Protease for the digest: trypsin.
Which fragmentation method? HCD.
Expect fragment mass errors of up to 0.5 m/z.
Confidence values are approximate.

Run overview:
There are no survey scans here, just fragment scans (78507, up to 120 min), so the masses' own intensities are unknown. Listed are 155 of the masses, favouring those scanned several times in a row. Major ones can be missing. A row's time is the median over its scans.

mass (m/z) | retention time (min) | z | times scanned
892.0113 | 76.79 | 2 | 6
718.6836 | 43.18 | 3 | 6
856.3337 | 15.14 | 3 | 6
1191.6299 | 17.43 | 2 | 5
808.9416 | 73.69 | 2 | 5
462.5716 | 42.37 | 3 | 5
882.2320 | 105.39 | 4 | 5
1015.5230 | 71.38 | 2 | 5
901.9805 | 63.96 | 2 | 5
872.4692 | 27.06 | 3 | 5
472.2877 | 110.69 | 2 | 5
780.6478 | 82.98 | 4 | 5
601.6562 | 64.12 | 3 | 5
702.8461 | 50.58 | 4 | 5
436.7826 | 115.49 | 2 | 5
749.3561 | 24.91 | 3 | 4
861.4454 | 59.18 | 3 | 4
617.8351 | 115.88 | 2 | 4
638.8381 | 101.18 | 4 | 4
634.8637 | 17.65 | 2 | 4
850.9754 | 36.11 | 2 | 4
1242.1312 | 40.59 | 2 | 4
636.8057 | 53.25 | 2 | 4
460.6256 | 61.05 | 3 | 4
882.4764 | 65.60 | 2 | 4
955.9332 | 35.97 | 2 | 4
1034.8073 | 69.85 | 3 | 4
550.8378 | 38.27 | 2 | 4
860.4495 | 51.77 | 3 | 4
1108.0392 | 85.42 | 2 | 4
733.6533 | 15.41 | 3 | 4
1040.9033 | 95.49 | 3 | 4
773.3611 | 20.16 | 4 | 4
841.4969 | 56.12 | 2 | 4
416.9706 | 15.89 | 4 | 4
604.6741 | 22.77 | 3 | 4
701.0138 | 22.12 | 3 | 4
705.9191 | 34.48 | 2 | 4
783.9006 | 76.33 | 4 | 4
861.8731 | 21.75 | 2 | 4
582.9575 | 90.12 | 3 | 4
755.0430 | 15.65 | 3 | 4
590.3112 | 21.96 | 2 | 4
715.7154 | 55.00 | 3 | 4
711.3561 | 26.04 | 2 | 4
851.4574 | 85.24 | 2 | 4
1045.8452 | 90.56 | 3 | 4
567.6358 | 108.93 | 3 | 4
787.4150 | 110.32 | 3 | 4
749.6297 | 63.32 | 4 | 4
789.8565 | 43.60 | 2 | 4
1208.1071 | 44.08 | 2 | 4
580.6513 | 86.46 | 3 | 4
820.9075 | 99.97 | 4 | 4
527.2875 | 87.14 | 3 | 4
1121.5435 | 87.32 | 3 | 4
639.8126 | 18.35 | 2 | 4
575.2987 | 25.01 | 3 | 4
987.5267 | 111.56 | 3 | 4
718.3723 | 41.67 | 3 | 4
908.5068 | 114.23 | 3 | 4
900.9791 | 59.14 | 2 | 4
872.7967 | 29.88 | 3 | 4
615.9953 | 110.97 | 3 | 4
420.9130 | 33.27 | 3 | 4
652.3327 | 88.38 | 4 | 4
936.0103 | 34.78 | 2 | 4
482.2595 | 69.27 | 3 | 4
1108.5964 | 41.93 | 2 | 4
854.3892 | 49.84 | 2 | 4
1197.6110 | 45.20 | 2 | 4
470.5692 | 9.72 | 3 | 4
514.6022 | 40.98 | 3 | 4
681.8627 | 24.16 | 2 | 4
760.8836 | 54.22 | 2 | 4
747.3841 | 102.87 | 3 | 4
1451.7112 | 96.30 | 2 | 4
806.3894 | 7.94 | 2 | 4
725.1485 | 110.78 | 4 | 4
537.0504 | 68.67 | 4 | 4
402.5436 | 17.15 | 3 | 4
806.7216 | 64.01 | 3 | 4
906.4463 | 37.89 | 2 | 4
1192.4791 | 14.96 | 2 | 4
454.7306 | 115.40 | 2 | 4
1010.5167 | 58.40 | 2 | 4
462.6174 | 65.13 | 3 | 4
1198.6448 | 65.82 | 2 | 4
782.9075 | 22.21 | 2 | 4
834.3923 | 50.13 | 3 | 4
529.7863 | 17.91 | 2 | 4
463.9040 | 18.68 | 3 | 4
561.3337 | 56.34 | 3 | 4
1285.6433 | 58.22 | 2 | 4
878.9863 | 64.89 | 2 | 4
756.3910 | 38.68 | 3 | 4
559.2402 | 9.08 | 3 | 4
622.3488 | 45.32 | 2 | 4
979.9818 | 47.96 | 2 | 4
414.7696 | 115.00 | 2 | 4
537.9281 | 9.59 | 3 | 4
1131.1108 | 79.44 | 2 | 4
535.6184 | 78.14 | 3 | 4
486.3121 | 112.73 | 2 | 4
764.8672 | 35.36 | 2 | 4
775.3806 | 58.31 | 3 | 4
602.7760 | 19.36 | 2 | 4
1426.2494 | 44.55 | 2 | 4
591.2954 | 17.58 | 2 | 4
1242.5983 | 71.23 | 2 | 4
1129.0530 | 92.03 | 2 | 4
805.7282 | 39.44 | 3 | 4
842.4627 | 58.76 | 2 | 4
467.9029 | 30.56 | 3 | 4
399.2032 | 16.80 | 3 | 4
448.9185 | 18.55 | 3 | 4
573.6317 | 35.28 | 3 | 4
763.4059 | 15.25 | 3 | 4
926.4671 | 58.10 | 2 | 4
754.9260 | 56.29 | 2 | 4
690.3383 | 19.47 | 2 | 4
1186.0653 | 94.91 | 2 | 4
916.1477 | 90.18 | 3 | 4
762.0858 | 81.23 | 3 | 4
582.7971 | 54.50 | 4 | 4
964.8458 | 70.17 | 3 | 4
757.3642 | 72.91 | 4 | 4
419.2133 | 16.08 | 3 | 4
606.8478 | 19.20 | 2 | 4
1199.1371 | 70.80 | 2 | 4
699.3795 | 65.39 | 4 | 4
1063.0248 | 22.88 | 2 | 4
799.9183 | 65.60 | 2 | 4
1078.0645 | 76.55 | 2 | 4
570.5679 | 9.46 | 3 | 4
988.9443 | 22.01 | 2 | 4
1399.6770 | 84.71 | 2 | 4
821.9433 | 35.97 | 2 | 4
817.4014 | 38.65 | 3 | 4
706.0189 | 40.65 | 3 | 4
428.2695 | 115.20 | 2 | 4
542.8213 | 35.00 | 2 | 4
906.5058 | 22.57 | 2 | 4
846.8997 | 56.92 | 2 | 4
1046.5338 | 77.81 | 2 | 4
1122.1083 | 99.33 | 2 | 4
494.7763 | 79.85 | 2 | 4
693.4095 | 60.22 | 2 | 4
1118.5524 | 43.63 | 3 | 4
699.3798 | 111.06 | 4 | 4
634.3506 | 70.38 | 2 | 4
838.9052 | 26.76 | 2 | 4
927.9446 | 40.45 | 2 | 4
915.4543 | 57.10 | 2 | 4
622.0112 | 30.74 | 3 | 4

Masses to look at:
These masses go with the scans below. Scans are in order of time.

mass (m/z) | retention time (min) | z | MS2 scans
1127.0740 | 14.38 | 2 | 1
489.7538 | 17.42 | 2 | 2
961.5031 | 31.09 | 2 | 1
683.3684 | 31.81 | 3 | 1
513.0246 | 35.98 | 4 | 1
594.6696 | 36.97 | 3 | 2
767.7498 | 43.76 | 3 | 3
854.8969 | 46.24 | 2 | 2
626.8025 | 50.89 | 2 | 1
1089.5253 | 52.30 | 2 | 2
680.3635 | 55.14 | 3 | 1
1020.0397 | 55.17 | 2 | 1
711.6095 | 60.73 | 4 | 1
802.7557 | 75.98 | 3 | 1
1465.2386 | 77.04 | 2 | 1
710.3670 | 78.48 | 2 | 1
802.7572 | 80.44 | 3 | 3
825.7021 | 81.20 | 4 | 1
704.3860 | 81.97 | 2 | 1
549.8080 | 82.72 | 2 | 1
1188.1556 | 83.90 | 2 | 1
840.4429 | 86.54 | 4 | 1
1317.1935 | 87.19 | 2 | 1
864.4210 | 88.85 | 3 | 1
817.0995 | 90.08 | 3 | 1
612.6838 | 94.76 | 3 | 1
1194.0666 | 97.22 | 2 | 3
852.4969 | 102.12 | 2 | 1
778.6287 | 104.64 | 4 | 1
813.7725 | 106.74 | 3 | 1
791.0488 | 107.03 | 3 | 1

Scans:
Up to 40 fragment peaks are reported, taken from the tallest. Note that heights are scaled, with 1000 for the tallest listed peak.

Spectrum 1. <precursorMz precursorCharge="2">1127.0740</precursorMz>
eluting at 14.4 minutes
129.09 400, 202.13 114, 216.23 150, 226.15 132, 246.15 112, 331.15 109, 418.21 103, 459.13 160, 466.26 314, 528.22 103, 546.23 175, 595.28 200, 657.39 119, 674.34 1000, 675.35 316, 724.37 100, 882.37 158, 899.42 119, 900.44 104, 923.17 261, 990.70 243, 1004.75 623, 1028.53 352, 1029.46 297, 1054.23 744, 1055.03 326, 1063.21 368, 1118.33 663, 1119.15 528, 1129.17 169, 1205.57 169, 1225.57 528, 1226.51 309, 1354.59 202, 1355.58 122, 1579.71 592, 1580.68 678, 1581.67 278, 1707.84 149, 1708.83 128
Labelled peaks: 246.15 (y2 +VK); 466.26 (y4 +GY); 595.28 (y5 +E); 724.37 (y6 +E); 1004.75 (y18²⁺); 459.13 (b4); 546.23 (b5 +S); 674.34 (b6 +K); 899.42 (b8 +PK); 1028.53 (b9 +E); 129.09 (y1-H2O); 1205.57 (y11-H2O); 226.15 (b2-NH3); 528.22 (b5-H2O); 657.39 (b6-NH3); 882.37 (b8-NH3); 675.35 (b6 13C)
Suggested sequence: KNSESKPKEPAFSPEEGYVK selected as M+2
Estimated probability: 99%

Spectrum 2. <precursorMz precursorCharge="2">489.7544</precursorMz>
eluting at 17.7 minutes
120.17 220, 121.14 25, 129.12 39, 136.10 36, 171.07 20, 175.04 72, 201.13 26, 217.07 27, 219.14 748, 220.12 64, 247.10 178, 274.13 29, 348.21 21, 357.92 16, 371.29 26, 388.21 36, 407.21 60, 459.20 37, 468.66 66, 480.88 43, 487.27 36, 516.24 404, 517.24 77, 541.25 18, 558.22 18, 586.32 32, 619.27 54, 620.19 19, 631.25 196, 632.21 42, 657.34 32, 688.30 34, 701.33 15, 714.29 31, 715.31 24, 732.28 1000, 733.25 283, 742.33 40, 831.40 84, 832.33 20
Labelled peaks: 175.04 (y1 +R); 274.13 (y2 +V); 388.21 (y3 +N); 459.20 (y4 +A); 516.24 (y5 +G); 631.25 (y6 +D); 732.28 (y7 +T); 831.40 (y8 +V); 247.10 (b2 +FV); 348.21 (b3 +T); 714.29 (y7-H2O); 688.30 (b7-NH3); 219.14 (a2); 480.88 (prec-H2O²⁺); 517.24 (y5 13C); 632.21 (y6 13C); 733.25 (y7 13C); 832.33 (y8 13C)
Suggested sequence: FVTDGANVR
Estimated probability: 99%

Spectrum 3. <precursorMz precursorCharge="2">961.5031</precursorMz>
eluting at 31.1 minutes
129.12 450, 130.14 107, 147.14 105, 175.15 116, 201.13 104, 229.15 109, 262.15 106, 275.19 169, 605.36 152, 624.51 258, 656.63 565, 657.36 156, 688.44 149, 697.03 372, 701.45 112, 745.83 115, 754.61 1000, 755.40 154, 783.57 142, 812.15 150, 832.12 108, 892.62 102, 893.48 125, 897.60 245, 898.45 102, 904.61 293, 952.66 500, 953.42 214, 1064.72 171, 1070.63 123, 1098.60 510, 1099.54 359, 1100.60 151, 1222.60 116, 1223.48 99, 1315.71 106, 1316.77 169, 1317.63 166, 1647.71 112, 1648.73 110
Labelled peaks: 147.14 (y1 +K); 275.19 (y2 +K); 605.36 (y6); 697.03 (y13²⁺); 754.61 (y14²⁺ +D); 812.15 (y15²⁺ +N[Deamidated]); 229.15 (b2 +DL); 1647.71 (b16); 129.12 (y1-H2O); 201.13 (a2); 952.66 (prec-H2O²⁺); 1648.73 (b16 13C)
Suggested sequence: DLAN[Deamidated]DGYRAIQVTTGAKK
Estimated probability: 35%

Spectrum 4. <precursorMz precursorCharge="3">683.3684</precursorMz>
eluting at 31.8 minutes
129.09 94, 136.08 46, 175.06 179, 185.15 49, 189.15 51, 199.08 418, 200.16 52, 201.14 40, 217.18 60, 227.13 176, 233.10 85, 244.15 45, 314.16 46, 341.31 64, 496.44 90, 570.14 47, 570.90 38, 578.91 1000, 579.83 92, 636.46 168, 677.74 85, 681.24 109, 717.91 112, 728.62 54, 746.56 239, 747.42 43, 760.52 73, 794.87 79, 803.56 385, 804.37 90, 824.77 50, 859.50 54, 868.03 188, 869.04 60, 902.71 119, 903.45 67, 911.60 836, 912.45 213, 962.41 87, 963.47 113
Labelled peaks: 175.06 (y1 +R); 578.91 (y10²⁺); 636.46 (y11²⁺ +D); 717.91 (y12²⁺ +Y); 746.56 (y13²⁺ +G); 803.56 (y14²⁺ +N); 868.03 (y15²⁺ +E); 911.60 (y16²⁺ +S); 227.13 (b2 +LL); 314.16 (b3 +S); 496.44 (y4-NH3); 902.71 (y16-H2O²⁺); 681.24 (b13-H2O²⁺); 199.08 (a2); 677.74 (prec-H2O³⁺); 136.08 (imm Y)
Suggested sequence: LLSENGYDPVYGARPLKR
Estimated probability: 90%

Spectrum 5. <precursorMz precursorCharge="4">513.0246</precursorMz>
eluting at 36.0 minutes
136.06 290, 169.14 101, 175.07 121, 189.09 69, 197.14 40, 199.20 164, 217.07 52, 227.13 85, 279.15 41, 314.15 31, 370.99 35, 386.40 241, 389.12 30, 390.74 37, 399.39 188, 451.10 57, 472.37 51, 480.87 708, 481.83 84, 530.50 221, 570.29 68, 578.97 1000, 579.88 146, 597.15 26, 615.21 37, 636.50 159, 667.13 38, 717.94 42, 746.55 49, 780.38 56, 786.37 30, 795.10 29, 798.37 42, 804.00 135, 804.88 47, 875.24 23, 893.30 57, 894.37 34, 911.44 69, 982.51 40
Relative to scan 4, this peptide measures about 0.99 Da heavier. The peaks in common include that scan's b2, b3, y1, y10²⁺, y11²⁺, y12²⁺, y13²⁺ and y14²⁺.
Labelled peaks: 175.07 (y1 +R); 399.39 (y7²⁺); 480.87 (y8²⁺ +Y); 530.50 (y9²⁺ +V); 578.97 (y10²⁺ +P); 386.40 (y10³⁺); 636.50 (y11²⁺ +D); 717.94 (y12²⁺ +Y); 746.55 (y13²⁺ +G); 804.00 (y14²⁺ +N[Deamidated]); 227.13 (b2 +LL); 314.15 (b3 +S); 615.21 (b6 +EN[Deamidated]G); 893.30 (b8 +YD); 780.38 (y7-NH3); 597.15 (b6-H2O); 875.24 (b8-H2O); 199.20 (a2); 136.06 (imm Y); 894.37 (b8 13C)
Suggested sequence: LLSEN[Deamidated]GYDPVYGARPLKR
Estimated probability: 90%

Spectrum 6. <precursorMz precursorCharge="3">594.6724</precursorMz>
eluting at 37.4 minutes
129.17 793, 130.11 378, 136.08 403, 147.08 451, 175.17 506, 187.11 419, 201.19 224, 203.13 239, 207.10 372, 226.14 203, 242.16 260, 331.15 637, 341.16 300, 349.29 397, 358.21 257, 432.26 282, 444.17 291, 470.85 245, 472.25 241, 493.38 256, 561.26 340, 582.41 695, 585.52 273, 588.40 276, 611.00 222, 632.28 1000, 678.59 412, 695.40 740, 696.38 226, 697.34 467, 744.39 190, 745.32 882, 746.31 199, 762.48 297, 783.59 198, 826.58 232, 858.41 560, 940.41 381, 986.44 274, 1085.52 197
Labelled peaks: 147.08 (y1 +K); 358.21 (y4 +PGG); 472.25 (y5 +N); 697.34 (y7 +PK); 349.29 (y7²⁺); 826.58 (y8 +E); 940.41 (y10 +GG); 470.85 (y10²⁺); 582.41 (b6); 695.40 (b7 +L); 1085.52 (b11); 187.11 (y2-NH3); 341.16 (y4-NH3); 129.17 (a1 or y1-H2O); 696.38 (b7 13C)
Suggested sequence: RGLALALFGGEPKNPGGK
Estimated probability: 90%

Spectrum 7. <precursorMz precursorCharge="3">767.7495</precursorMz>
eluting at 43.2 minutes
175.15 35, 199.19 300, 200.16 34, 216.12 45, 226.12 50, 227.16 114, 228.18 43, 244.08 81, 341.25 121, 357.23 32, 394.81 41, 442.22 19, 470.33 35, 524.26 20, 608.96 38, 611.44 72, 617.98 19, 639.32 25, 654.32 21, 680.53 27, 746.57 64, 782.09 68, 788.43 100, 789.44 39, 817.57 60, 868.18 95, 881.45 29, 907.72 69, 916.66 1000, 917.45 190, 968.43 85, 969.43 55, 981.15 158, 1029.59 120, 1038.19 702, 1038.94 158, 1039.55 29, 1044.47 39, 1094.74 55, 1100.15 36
Labelled peaks: 788.43 (y6); 394.81 (y6²⁺); 746.57 (y13²⁺); 782.09 (y14²⁺ +A); 817.57 (y15²⁺ +A); 868.18 (y16²⁺ +T); 916.66 (y17²⁺ +P); 611.44 (y17³⁺); 981.15 (y18²⁺ +E); 1038.19 (y19²⁺ +N); 1094.74 (y20²⁺ +I); 227.16 (b2 +II); 341.25 (b3 +N); 470.33 (b4 +E); 881.45 (b9); 524.26 (b11-H2O²⁺); 199.19 (a2); 789.44 (y6 13C)
Suggested sequence: IINEPTAAAIAYGLDK[Trimethyl]REGEK
Estimated probability: 80%
Also possible: IINEPTAAAIAYGLDKREGEK[Trimethyl] (5%)
Localization is not certain.

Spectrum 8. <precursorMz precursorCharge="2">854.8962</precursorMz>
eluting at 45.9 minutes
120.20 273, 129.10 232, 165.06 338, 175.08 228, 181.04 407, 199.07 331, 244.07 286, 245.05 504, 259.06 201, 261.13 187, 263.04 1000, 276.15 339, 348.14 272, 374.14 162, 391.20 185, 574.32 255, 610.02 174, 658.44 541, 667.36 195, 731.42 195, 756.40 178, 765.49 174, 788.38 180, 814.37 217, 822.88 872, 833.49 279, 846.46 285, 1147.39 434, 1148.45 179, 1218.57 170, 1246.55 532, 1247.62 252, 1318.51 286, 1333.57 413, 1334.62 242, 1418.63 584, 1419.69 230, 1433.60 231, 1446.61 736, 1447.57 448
Labelled peaks: 263.04 (y2 +M[Oxidation]P); 833.49 (y7); 1318.51 (y11); 1433.60 (y12 +D); 276.15 (b2 +FQ); 391.20 (b3 +D); 1147.39 (b9); 574.32 (b9²⁺); 1246.55 (b10 +V); 1333.57 (b11 +S); 667.36 (b11²⁺); 1446.61 (b12 +I); 245.05 (y2-H2O); 259.06 (b2-NH3); 374.14 (b3-NH3); 1148.45 (b9 13C); 1247.62 (b10 13C); 1334.62 (b11 13C); 1447.57 (b12 13C)
Suggested sequence: FQDEEVQRDVSIM[Oxidation]P
Estimated probability: 98%

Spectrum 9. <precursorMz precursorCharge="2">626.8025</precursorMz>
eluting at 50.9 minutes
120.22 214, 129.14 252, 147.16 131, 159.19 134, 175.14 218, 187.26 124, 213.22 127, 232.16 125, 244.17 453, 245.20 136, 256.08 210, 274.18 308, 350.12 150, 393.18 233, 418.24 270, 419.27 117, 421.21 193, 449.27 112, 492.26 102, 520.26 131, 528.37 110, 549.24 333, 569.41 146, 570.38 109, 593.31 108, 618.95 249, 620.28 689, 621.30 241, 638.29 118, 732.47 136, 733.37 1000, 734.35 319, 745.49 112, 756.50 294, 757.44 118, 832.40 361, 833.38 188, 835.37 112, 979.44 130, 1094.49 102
Labelled peaks: 175.14 (y1 +R); 232.16 (y2 +G); 418.24 (y4 +GQ[Deamidated]); 549.24 (y5 +M); 620.28 (y6 +A); 733.37 (y7 +L); 832.40 (y8 +V); 979.44 (y9 +F); 1094.49 (y10 +D); 159.19 (b2 +AS); 274.18 (b3 +D); 421.21 (b4 +F); 520.26 (b5 +V); 835.37 (b8 +LAM); 256.08 (b3-H2O); 393.18 (a4); 492.26 (a5); 120.22 (imm F); 621.30 (y6 13C); 734.35 (y7 13C); 833.38 (y8 13C)
Suggested sequence: ASDFVLAMGQ[Deamidated]GR
Estimated probability: 98%

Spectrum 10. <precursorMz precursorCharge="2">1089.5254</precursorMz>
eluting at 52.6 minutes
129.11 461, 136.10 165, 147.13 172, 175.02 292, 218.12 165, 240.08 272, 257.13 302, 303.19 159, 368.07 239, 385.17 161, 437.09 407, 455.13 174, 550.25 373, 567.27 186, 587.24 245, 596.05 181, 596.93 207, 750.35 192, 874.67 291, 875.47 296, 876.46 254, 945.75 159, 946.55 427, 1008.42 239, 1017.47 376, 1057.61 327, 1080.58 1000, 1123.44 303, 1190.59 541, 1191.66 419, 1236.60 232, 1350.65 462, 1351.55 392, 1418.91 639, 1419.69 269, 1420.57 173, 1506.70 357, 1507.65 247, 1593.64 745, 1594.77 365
Labelled peaks: 175.02 (y1 +R); 303.19 (y2 +Q); 587.24 (y5 +GNL); 750.35 (y6 +Y); 1008.42 (y8 +EE); 1123.44 (y9 +D); 1236.60 (y10 +L); 1350.65 (y11 +N); 1506.70 (y13 +GV); 1593.64 (y14 +S); 257.13 (b2 +QQ); 385.17 (b3 +Q); 240.08 (b2-NH3); 368.07 (b3-NH3); 455.13 (b4-NH3); 567.27 (b5-H2O); 1080.58 (prec-H2O²⁺); 136.10 (imm Y); 1351.55 (y11 13C); 1507.65 (y13 13C); 1594.77 (y14 13C)
Suggested sequence: QQQSISGVNLDEEYGNLQR
Estimated probability: 99%

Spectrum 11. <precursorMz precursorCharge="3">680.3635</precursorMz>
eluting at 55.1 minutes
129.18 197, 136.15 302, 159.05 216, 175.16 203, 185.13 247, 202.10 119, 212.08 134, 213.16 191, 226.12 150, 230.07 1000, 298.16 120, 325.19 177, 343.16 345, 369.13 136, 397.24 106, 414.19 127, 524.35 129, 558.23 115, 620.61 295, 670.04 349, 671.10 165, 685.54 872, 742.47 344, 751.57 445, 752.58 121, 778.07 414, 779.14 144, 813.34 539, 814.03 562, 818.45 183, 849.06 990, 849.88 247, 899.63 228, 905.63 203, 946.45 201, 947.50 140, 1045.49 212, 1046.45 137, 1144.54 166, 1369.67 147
Labelled peaks: 175.16 (y1 +R); 558.23 (y5); 818.45 (y7 +EM); 946.45 (y8 +K); 1045.49 (y9 +V); 1144.54 (y10 +V); 1369.67 (y12 +PQ); 685.54 (y12²⁺); 742.47 (y13²⁺ +N); 778.07 (y14²⁺ +A); 813.34 (y15²⁺ +A); 849.06 (y16²⁺ +A); 905.63 (y17²⁺ +L); 230.07 (b2 +DN); 343.16 (b3 +L); 414.19 (b4 +A); 670.04 (b7 +AAN); 212.08 (b2-H2O); 213.16 (b2-NH3); 325.19 (b3-H2O); 397.24 (b4-NH3); 202.10 (a2); 671.10 (b7 13C); 947.50 (y8 13C); 1046.45 (y9 13C)
Suggested sequence: DNLAAANPQVVKEMQGVVR
Estimated probability: 99%

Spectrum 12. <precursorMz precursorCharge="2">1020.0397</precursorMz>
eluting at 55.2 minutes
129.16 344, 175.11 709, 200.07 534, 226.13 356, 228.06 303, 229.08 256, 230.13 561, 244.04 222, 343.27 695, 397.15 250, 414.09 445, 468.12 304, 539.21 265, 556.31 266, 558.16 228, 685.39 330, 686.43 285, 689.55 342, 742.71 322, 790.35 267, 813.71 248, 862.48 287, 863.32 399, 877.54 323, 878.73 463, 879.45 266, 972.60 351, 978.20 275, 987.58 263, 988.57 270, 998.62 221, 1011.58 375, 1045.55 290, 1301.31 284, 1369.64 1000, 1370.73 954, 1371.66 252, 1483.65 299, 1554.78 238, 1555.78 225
Same neutral mass as scan 11, in a different charge state and at about the same time. Recurring here: scan 11's b4, y1, y5, y9, y12, y12²⁺, y13²⁺ and y15²⁺.
Labelled peaks: 175.11 (y1 +R); 558.16 (y5); 689.55 (y6 +M); 1045.55 (y9 +VKE); 1369.64 (y12 +PQV); 685.39 (y12²⁺); 1483.65 (y13 +N); 742.71 (y13²⁺); 1554.78 (y14 +A); 813.71 (y15²⁺ +A); 230.13 (b2 +DN); 343.27 (b3 +L); 414.09 (b4 +A); 556.31 (b6 +AA); 397.15 (b4-NH3); 468.12 (b5-NH3); 539.21 (b6-NH3); 1370.73 (y12 13C); 1555.78 (y14 13C)
Suggested sequence: DNLAAANPQVVKEMQGVVR
Estimated probability: 99%

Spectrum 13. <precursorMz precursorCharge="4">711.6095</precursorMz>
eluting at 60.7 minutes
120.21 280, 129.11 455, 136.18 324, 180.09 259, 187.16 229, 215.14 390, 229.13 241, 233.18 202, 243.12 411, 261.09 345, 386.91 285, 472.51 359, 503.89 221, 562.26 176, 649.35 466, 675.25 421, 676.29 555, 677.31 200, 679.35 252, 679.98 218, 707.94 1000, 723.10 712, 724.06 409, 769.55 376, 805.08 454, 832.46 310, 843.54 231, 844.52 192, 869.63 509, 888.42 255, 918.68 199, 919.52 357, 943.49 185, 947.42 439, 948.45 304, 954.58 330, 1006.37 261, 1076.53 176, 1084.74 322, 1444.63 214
Labelled peaks: 805.08 (y15²⁺); 954.58 (y18²⁺ +DAI); 243.12 (b3 +NGA); 1084.74 (b21²⁺); 215.14 (a3); 675.25 (y6 or b13²⁺); 888.42 (y17-NH3²⁺ or y17-H2O²⁺); 136.18 (imm Y)
Suggested sequence: NGAIKSDSYDAINGSQLYAISDSVAKR
Estimated probability: 90%

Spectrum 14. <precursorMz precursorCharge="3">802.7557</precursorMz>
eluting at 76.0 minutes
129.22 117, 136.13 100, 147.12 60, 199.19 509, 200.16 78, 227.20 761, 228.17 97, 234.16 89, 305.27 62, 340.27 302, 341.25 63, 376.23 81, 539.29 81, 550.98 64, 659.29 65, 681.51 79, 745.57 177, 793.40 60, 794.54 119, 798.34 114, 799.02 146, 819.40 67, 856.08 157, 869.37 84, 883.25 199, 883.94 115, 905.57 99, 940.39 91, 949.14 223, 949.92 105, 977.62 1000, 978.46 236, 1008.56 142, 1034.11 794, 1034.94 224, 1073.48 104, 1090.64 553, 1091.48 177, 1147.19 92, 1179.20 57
Labelled peaks: 147.12 (y1 +K); 234.16 (y2 +S); 305.27 (y3 +A); 376.23 (y4 +A); 539.29 (y5 +Y); 681.51 (y7 +AA); 869.37 (y9 +GM); 940.39 (y10 +A); 856.08 (y17²⁺); 905.57 (y18²⁺ +V); 949.14 (y19²⁺ +S); 977.62 (y20²⁺ +G); 1034.11 (y21²⁺ +I); 1090.64 (y22²⁺ +I); 1147.19 (y23²⁺ +L); 227.20 (b2 +IL); 340.27 (b3 +I); 129.22 (y1-H2O); 793.40 (b8-H2O); 199.19 (a2); 794.54 (b8-NH3 or y8-H2O); 798.34 (y16²⁺ or b16²⁺); 136.13 (imm Y)
Suggested sequence: ILIIGSVN[Deamidated]GDRMPVAGMAAYAASK
Estimated probability: 90%

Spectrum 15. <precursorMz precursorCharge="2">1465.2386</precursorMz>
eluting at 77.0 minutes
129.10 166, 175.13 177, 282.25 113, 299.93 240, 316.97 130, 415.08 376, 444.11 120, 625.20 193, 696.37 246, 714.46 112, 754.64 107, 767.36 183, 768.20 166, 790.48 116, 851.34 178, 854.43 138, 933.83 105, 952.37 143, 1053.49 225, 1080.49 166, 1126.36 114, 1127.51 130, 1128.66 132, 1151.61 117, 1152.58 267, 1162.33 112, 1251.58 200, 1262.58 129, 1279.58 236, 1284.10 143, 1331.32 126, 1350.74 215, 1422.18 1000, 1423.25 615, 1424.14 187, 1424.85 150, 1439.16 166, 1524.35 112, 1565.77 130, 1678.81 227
Labelled peaks: 175.13 (y1 +R); 952.37 (y8); 1080.49 (y9 +Q); 1151.61 (y10 +A); 1279.58 (y11 +Q); 1350.74 (y12 +A); 1565.77 (y14 +SQ); 1678.81 (y15 +L); 415.08 (b4); 625.20 (b6 +PI); 696.37 (b7 +A); 767.36 (b8 +A); 854.43 (b9 +S); 1053.49 (b11 +QA); 1152.58 (b12 +V); 1251.58 (b13 +V); 1262.58 (y11-NH3)
Suggested sequence: PSDDPIAASQAVVLSQAQAQNSQYTLAR
Estimated probability: 99%

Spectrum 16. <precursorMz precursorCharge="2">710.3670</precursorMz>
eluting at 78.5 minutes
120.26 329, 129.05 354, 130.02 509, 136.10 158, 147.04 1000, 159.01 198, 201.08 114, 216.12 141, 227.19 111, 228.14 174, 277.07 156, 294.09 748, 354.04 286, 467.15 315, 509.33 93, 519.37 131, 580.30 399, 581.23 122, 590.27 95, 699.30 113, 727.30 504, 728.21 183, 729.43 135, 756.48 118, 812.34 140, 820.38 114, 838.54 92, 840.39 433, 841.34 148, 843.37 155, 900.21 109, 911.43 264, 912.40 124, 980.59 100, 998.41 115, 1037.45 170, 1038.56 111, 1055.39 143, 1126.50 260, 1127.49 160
Labelled peaks: 147.04 (y1 +K); 294.09 (y2 +M[Oxidation]); 820.38 (y6); 467.15 (y7²⁺ +I); 201.08 (b2 +EA); 1126.50 (b10); 129.05 (y1-H2O); 130.02 (y1-NH3); 277.07 (y2-NH3); 840.39 (b8-NH3); 841.34 (b8-NH3 13C); 1127.49 (b10 13C)
Suggested sequence: EAAQSIEQRLM[Oxidation]K
Estimated probability: 75%

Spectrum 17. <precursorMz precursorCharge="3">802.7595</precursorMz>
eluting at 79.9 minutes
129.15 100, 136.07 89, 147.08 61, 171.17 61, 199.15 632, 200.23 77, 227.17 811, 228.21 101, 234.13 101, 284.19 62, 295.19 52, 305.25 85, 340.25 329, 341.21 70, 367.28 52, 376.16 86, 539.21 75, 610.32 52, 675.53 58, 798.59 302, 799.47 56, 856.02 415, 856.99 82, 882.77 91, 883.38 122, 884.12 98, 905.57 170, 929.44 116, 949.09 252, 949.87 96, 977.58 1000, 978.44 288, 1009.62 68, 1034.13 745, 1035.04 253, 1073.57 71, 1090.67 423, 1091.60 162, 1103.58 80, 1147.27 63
Same precursor as scan 14, but 4 min later. The peaks in common include that scan's y5, y17²⁺, y18²⁺, y19²⁺, y20²⁺, y21²⁺, y22²⁺ and y23²⁺.
Labelled peaks: 147.08 (y1 +K); 234.13 (y2 +S); 305.25 (y3 +A); 376.16 (y4 +A); 539.21 (y5 +Y); 610.32 (y6 +A); 798.59 (y16²⁺); 856.02 (y17²⁺ +N[Deamidated]); 905.57 (y18²⁺ +V); 949.09 (y19²⁺ +S); 977.58 (y20²⁺ +G); 1034.13 (y21²⁺ +I); 1090.67 (y22²⁺ +I); 1147.27 (y23²⁺ +L); 227.17 (b2 +IL); 340.25 (b3 +I); 129.15 (y1-H2O); 675.53 (b13-H2O²⁺); 199.15 (a2); 136.07 (imm Y)
Suggested sequence: ILIIGSVN[Deamidated]GDRMPVAGMAAYAASK
Estimated probability: 85%

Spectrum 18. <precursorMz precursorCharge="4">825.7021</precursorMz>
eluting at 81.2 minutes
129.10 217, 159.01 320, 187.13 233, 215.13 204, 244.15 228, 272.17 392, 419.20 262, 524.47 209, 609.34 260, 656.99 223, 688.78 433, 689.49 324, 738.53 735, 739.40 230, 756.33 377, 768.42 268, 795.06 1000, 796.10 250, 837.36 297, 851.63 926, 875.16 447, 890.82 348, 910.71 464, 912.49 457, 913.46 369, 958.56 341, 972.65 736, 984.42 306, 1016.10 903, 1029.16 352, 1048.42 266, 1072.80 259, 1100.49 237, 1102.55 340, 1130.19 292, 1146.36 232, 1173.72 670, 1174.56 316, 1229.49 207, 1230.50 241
Labelled peaks: 688.78 (y12²⁺); 738.53 (y13²⁺ +V); 795.06 (y14²⁺ +L); 851.63 (y15²⁺ +I); 958.56 (y17²⁺ +DV); 1016.10 (y18²⁺ +N[Deamidated]); 1072.80 (y19²⁺ +I); 1130.19 (y20²⁺ +D); 1173.72 (y21²⁺ +S); 768.42 (b8); 129.10 (y1-H2O); 837.36 (b9-H2O)
Suggested sequence: VALQDAGLSVSDIN[Deamidated]DVILVGGQTRMPM[Oxidation]VQKK
Estimated probability: 85%

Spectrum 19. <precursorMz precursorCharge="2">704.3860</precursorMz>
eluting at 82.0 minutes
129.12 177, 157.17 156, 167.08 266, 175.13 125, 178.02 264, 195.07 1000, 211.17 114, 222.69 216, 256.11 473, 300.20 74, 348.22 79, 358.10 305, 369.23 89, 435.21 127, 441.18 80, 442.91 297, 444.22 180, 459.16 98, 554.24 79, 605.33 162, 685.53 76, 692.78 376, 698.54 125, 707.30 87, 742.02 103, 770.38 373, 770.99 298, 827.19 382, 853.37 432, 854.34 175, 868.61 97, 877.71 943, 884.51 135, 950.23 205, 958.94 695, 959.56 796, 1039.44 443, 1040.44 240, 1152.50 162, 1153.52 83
Labelled peaks: 348.22 (y4); 435.21 (y5 +S); 605.33 (y7 +GL); 853.37 (y9 +FT); 1039.44 (y10 +W); 1152.50 (y11 +L); 157.17 (b2 +GV); 256.11 (b3 +V); 369.23 (b4 +L); 129.12 (a2 or y1-H2O); 854.34 (y9 13C); 1040.44 (y10 13C); 1153.52 (y11 13C)
Suggested sequence: GVVLWFTGLSGSGK
Estimated probability: 99%

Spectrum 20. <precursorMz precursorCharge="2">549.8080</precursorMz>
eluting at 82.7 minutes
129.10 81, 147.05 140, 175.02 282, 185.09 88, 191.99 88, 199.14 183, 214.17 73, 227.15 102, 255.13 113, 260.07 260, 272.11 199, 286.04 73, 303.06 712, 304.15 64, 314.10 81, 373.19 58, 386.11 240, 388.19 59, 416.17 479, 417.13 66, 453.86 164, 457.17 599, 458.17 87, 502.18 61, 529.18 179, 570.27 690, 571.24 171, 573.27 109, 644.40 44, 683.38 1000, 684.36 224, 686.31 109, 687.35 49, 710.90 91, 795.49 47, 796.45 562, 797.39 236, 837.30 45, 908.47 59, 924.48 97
Labelled peaks: 272.11 (y2 +PR); 386.11 (y3 +N); 457.17 (y4 +A); 570.27 (y5 +L); 683.38 (y6 +L); 796.45 (y7 +I); 303.06 (b2 +[Carbamyl]-MQ); 416.17 (b3 +I); 529.18 (b4 +L); 255.13 (y2-NH3); 286.04 (b2-NH3); 147.05 (a1); 388.19 (a3); 175.02 (b1 or y1); 924.48 (y8 or b8); 417.13 (b3 13C); 458.17 (y4 13C); 571.24 (y5 13C); 684.36 (y6 13C); 797.39 (y7 13C)
Suggested sequence: [Carbamyl]-MQILLANPR
Estimated probability: 90%

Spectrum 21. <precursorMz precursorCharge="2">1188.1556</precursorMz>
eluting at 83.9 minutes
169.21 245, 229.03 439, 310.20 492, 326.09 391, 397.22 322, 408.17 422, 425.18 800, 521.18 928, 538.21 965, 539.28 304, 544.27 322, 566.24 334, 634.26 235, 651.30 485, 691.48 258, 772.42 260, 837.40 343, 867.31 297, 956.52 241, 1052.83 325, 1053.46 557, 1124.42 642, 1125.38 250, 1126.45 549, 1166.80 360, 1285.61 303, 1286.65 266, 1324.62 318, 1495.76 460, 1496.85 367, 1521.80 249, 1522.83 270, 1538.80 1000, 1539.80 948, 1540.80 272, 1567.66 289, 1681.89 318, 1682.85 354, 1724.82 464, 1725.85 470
Labelled peaks: 544.27 (y5); 772.42 (y7 +VE); 956.52 (y9 +AI); 1285.61 (y12 +GK[Carbamyl]T); 1538.80 (y15 +PGV); 1724.82 (y17 +GE); 229.03 (b2 +NN); 326.09 (b3 +P); 425.18 (b4 +V); 538.21 (b5 +L); 651.30 (b6 +I); 837.40 (b8 +GE); 867.31 (y8-H2O); 1521.80 (y15-NH3); 408.17 (b4-NH3); 521.18 (b5-NH3); 634.26 (b6-NH3); 691.48 (b7-NH3); 539.28 (b5 13C); 1286.65 (y12 13C); 1522.83 (y15-NH3 13C); 1539.80 (y15 13C); 1725.85 (y17 13C)
Suggested sequence: NNPVLIGEPGVGK[Carbamyl]TAIVEGLAQR
Estimated probability: 35%

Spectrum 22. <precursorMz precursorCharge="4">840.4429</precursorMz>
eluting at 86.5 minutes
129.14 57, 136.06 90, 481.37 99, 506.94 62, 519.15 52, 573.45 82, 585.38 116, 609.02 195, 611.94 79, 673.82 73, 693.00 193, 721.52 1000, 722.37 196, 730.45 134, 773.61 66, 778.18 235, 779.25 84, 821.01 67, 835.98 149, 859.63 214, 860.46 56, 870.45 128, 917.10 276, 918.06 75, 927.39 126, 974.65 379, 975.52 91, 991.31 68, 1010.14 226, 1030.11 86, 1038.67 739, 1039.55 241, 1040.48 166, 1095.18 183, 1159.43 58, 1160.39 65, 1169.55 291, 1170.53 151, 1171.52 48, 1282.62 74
Labelled peaks: 609.02 (y10²⁺); 721.52 (y12²⁺ +PK); 778.18 (y13²⁺ +L); 859.63 (y14²⁺ +Y); 917.10 (y15²⁺ +D); 611.94 (y15³⁺); 974.65 (y16²⁺ +D); 1010.14 (y17²⁺ +A); 673.82 (y17³⁺); 1038.67 (y18²⁺ +G); 693.00 (y18³⁺); 1095.18 (y19²⁺ +L); 730.45 (y19³⁺); 1159.43 (y20²⁺ +E); 773.61 (y20³⁺); 991.31 (y26³⁺); 870.45 (b8); 927.39 (b9 +G); 1169.55 (b11 +LE); 585.38 (b11²⁺); 1282.62 (b12 +L); 821.01 (b16²⁺); 835.98 (prec-H2O⁴⁺); 136.06 (imm Y); 1170.53 (b11 13C)
Suggested sequence: GSELDRVLGLELGADDYLPKPFNDRELVAR selected as M+1
Estimated probability: 90%

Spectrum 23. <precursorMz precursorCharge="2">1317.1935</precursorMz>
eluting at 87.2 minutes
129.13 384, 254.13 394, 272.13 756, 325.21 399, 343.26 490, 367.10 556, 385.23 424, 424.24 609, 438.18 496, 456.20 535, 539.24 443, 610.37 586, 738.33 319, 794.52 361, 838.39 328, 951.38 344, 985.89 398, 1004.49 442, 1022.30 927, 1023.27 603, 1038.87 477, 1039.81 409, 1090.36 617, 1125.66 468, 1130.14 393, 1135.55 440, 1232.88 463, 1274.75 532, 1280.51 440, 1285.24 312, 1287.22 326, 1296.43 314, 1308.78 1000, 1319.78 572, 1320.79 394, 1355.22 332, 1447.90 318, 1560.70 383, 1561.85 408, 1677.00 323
Labelled peaks: 367.10 (y3 +GYK); 424.24 (y4 +G); 951.38 (y8); 1022.30 (y9 +A); 1135.55 (y10 +L); 1319.78 (y12 +AL); 1447.90 (y13 +Q); 1560.70 (y14 +L); 838.39 (y15²⁺ +D); 1038.87 (y19²⁺); 272.13 (b3 +GLT); 385.23 (b4 +L); 456.20 (b5 +A); 129.13 (y1-H2O); 254.13 (b3-H2O); 438.18 (b5-H2O); 539.24 (b6-H2O); 610.37 (b7-H2O); 738.33 (b8-H2O); 1023.27 (y9 13C); 1320.79 (y12 13C); 1561.85 (y14 13C)
Suggested sequence: GLTLATAQSDDLQALLAERLEGGYK
Estimated probability: 99%

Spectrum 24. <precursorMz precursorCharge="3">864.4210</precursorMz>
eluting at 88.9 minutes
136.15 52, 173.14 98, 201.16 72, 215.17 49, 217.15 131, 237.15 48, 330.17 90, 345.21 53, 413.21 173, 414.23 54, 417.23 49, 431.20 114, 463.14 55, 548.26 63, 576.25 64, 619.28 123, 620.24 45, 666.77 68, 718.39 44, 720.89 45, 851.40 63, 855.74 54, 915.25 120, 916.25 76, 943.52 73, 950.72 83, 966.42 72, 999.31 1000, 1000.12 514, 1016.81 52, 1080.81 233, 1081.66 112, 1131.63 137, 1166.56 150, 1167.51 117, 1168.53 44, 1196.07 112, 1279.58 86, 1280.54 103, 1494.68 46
Labelled peaks: 851.40 (y7); 1166.56 (y10 +SID); 1279.58 (y11 +I); 915.25 (y16²⁺); 950.72 (y17²⁺ +A); 999.31 (y18²⁺ +P); 1080.81 (y19²⁺ +Y); 720.89 (y19³⁺); 217.15 (b2 +TD); 330.17 (b3 +I); 431.20 (b4 +T); 548.26 (y4-NH3); 413.21 (b4-H2O); 576.25 (b5-H2O); 136.15 (imm Y); 414.23 (b4-H2O 13C); 1167.51 (y10 13C)
Suggested sequence: TDITYPAGFMDVISIDKTGENFR selected as M+1
Estimated probability: 65%

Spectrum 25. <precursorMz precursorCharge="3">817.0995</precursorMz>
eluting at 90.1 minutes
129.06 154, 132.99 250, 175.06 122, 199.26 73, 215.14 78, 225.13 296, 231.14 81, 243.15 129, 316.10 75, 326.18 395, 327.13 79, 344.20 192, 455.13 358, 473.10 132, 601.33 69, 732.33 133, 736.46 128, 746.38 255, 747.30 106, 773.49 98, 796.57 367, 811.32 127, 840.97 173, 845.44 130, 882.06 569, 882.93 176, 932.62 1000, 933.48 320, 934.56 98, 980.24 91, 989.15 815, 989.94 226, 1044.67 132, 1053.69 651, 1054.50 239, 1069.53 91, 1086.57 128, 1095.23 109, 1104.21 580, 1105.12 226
Labelled peaks: 175.06 (y1 +R); 732.33 (y6); 845.44 (y7 +L); 1086.57 (y9 +QL); 796.57 (y13²⁺); 882.06 (y15²⁺ +GN); 932.62 (y16²⁺ +T); 989.15 (y17²⁺ +L); 1053.69 (y18²⁺ +E); 1104.21 (y19²⁺ +T); 736.46 (y19³⁺); 243.15 (b2 +[Acetyl]-SL); 344.20 (b3 +T); 473.10 (b4 +E); 746.38 (b13²⁺); 1069.53 (y9-NH3); 1044.67 (y18-H2O²⁺); 1095.23 (y19-H2O²⁺); 225.13 (b2-H2O); 326.18 (b3-H2O); 215.14 (a2); 316.10 (a3); 455.13 (b4-H2O or b12³⁺); 811.32 (prec-H2O³⁺)
Suggested sequence: [Acetyl]-SLTELTGNPRHDQLLMLIAER
Estimated probability: 99%

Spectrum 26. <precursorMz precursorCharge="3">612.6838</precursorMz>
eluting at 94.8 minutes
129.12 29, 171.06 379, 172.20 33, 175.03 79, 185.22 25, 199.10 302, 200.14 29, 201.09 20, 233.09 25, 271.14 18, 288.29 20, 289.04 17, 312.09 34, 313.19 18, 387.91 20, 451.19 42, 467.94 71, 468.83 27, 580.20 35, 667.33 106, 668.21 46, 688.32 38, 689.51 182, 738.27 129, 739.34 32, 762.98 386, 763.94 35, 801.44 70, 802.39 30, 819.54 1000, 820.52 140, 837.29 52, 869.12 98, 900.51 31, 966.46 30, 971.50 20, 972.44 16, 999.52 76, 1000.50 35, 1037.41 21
Labelled peaks: 175.03 (y1 +R); 451.19 (y3 +YL); 580.20 (y4 +E); 667.33 (y5 +S); 738.27 (y6 +A); 837.29 (y7 +V); 966.46 (y8 +E); 1037.41 (y9 +A); 689.51 (y12²⁺ +GK[Acetyl]L); 762.98 (y13²⁺ +F); 819.54 (y14²⁺ +L); 869.12 (y15²⁺ +V); 199.10 (b2 +VV); 312.09 (b3 +L); 999.52 (b9); 171.06 (a2); 668.21 (y5 13C); 739.34 (y6 13C); 1000.50 (b9 13C)
Suggested sequence: VVLFGK[Acetyl]LAEVASEYLR
Estimated probability: 35%

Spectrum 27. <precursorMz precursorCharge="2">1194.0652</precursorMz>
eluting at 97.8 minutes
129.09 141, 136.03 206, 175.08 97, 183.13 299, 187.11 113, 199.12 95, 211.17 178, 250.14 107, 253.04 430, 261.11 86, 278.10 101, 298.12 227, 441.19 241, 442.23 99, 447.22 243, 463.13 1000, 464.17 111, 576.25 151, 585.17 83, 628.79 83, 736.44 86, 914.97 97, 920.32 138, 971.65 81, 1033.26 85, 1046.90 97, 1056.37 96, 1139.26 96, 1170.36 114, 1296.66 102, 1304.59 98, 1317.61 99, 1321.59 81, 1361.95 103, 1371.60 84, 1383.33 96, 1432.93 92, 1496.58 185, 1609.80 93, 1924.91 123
Labelled peaks: 253.04 (y2 +SM[Oxidation]); 463.13 (y4 +PI); 576.25 (y5 +L); 278.10 (b2 +NY); 441.19 (b3 +Y); 1496.58 (b13); 1609.80 (b14 +I); 1924.91 (b17 +MAL); 261.11 (b2-NH3); 250.14 (a2); 136.03 (imm Y); 442.23 (b3 13C); 464.17 (y4 13C)
Suggested sequence: NYYPTTDGREDAIIMALPISM[Oxidation]
Estimated probability: 90%

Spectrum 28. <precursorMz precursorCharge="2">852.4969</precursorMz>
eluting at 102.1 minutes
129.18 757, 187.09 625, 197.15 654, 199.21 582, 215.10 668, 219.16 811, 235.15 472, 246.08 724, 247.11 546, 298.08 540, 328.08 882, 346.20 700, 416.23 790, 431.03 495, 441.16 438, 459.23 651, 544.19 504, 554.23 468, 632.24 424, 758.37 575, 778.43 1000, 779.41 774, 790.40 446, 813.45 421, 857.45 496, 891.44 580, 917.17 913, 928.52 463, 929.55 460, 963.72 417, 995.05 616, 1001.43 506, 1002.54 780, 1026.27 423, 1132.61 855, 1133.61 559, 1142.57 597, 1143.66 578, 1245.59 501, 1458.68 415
Labelled peaks: 246.08 (y2 +VQ); 544.19 (y5 +IGQ); 778.43 (y7 +PH); 891.44 (y8 +L); 1132.61 (y10 +LQ); 1245.59 (y11 +L); 215.10 (b2 +LT); 346.20 (b3 +M); 459.23 (b4 +L); 813.45 (b7 +LLQ); 1458.68 (b13); 197.15 (b2-H2O); 328.08 (b3-H2O); 441.16 (b4-H2O); 554.23 (b5-H2O); 187.09 (a2); 1133.61 (y10 13C)
Suggested sequence: LTMLLLQLPHIGQVQ
Estimated probability: 99%

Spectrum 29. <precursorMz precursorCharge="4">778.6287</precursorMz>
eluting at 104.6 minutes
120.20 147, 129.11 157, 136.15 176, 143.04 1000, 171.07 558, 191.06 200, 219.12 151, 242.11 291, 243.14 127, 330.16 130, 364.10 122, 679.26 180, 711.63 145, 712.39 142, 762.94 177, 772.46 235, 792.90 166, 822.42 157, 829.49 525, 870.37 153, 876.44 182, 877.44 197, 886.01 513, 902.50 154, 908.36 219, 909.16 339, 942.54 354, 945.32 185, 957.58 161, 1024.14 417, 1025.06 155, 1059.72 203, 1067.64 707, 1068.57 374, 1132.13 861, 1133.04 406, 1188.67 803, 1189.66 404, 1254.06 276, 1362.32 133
Labelled peaks: 679.26 (y12²⁺); 772.46 (y14²⁺ +SV); 829.49 (y15²⁺ +N); 886.01 (y16²⁺ +L); 942.54 (y17²⁺ +I); 1024.14 (y18²⁺ +Y); 1067.64 (y19²⁺ +S); 1132.13 (y20²⁺ +E); 1188.67 (y21²⁺ +L); 792.90 (y21³⁺); 1254.06 (y22²⁺ +M); 870.37 (y23³⁺ +T); 1362.32 (y24²⁺ +D); 957.58 (y25³⁺ +F); 171.07 (b2 +GI); 242.11 (b3 +A); 143.04 (a2); 120.20 (imm F); 136.15 (imm Y)
Suggested sequence: GIAFDTMLESYILNSVAGRHDMDSLAER
Estimated probability: 99%

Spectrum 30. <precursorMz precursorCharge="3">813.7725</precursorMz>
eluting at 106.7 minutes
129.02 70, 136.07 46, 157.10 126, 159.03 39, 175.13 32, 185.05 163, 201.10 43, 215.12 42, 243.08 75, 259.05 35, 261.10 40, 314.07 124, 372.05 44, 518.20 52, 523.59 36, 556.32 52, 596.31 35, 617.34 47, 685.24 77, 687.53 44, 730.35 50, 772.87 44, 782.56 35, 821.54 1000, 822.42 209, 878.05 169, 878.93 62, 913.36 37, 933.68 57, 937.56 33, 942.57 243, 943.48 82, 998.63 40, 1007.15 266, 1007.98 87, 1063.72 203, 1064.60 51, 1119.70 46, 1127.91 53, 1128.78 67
Labelled peaks: 175.13 (y1 +R); 772.87 (y14²⁺); 821.54 (y15²⁺ +P); 878.05 (y16²⁺ +I); 942.57 (y17²⁺ +E); 1007.15 (y18²⁺ +E); 1063.72 (y19²⁺ +L); 1127.91 (y20²⁺ +E); 185.05 (b2 +AL); 314.07 (b3 +E); 556.32 (b5 +LE); 685.24 (b6 +E); 157.10 (a2 or y1-H2O)
Suggested sequence: ALELEEIPGIVNDFRQAIANAR
Estimated probability: 99%

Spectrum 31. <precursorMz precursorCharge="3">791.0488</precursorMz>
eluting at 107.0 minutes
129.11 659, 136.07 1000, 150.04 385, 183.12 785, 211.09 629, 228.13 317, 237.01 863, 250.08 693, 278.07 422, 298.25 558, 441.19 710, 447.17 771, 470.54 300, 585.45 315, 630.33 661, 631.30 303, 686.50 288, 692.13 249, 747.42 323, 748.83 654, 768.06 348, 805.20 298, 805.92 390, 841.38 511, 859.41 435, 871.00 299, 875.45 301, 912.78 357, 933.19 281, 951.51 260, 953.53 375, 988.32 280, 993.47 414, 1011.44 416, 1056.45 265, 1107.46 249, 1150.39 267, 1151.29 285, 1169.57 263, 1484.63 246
Against scan 27, this peptide measures about 15.99 Da lighter. Recurring here: scan 27's b2 and b3. Moved by the same mass: that scan's y2 to 237.01, y4 to 447.17.
Labelled peaks: 150.04 (y1 +M); 237.01 (y2 +S); 447.17 (y4 +PI); 631.30 (y6 +AL); 875.45 (y8 +IM); 988.32 (y9 +I); 278.07 (b2 +NY); 441.19 (b3 +Y); 692.13 (b12²⁺); 748.83 (b13²⁺ +I); 805.20 (b14²⁺ +I); 871.00 (b15²⁺ +M); 1011.44 (b18²⁺ +ALP); 250.08 (a2); 136.07 (imm Y)
Suggested sequence: NYYPTTDGREDAIIMALPISM
Estimated probability: 99%

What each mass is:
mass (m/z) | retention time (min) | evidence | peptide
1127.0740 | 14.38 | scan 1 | KNSESKPKEPAFSPEEGYVK selected as M+2
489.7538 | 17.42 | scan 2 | FVTDGANVR
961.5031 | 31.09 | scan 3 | DLAN[Deamidated]DGYRAIQVTTGAKK (only a guess)
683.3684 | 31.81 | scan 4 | LLSENGYDPVYGARPLKR
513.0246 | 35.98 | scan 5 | LLSEN[Deamidated]GYDPVYGARPLKR
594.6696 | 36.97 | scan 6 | RGLALALFGGEPKNPGGK
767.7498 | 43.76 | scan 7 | IINEPTAAAIAYGLDK[Trimethyl]REGEK (site uncertain)
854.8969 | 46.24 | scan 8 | FQDEEVQRDVSIM[Oxidation]P
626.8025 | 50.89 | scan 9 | ASDFVLAMGQ[Deamidated]GR
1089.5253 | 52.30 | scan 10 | QQQSISGVNLDEEYGNLQR
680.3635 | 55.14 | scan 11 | DNLAAANPQVVKEMQGVVR
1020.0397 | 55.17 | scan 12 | DNLAAANPQVVKEMQGVVR
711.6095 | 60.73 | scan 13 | NGAIKSDSYDAINGSQLYAISDSVAKR
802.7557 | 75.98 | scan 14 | ILIIGSVN[Deamidated]GDRMPVAGMAAYAASK
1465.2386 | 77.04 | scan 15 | PSDDPIAASQAVVLSQAQAQNSQYTLAR
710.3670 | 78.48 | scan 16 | EAAQSIEQRLM[Oxidation]K (uncertain)
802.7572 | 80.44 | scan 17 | ILIIGSVN[Deamidated]GDRMPVAGMAAYAASK
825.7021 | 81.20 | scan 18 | VALQDAGLSVSDIN[Deamidated]DVILVGGQTRMPM[Oxidation]VQKK
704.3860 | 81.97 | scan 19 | GVVLWFTGLSGSGK
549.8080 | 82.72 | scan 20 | [Carbamyl]-MQILLANPR
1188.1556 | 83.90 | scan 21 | NNPVLIGEPGVGK[Carbamyl]TAIVEGLAQR (only a guess)
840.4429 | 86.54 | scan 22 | GSELDRVLGLELGADDYLPKPFNDRELVAR selected as M+1
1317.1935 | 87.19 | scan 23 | GLTLATAQSDDLQALLAERLEGGYK
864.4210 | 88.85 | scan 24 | TDITYPAGFMDVISIDKTGENFR selected as M+1 (uncertain)
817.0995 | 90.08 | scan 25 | [Acetyl]-SLTELTGNPRHDQLLMLIAER
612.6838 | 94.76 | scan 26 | VVLFGK[Acetyl]LAEVASEYLR (only a guess)
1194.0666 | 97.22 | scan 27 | NYYPTTDGREDAIIMALPISM[Oxidation]
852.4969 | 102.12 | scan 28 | LTMLLLQLPHIGQVQ
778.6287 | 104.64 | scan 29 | GIAFDTMLESYILNSVAGRHDMDSLAER
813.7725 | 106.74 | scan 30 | ALELEEIPGIVNDFRQAIANAR
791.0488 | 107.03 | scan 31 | NYYPTTDGREDAIIMALPISM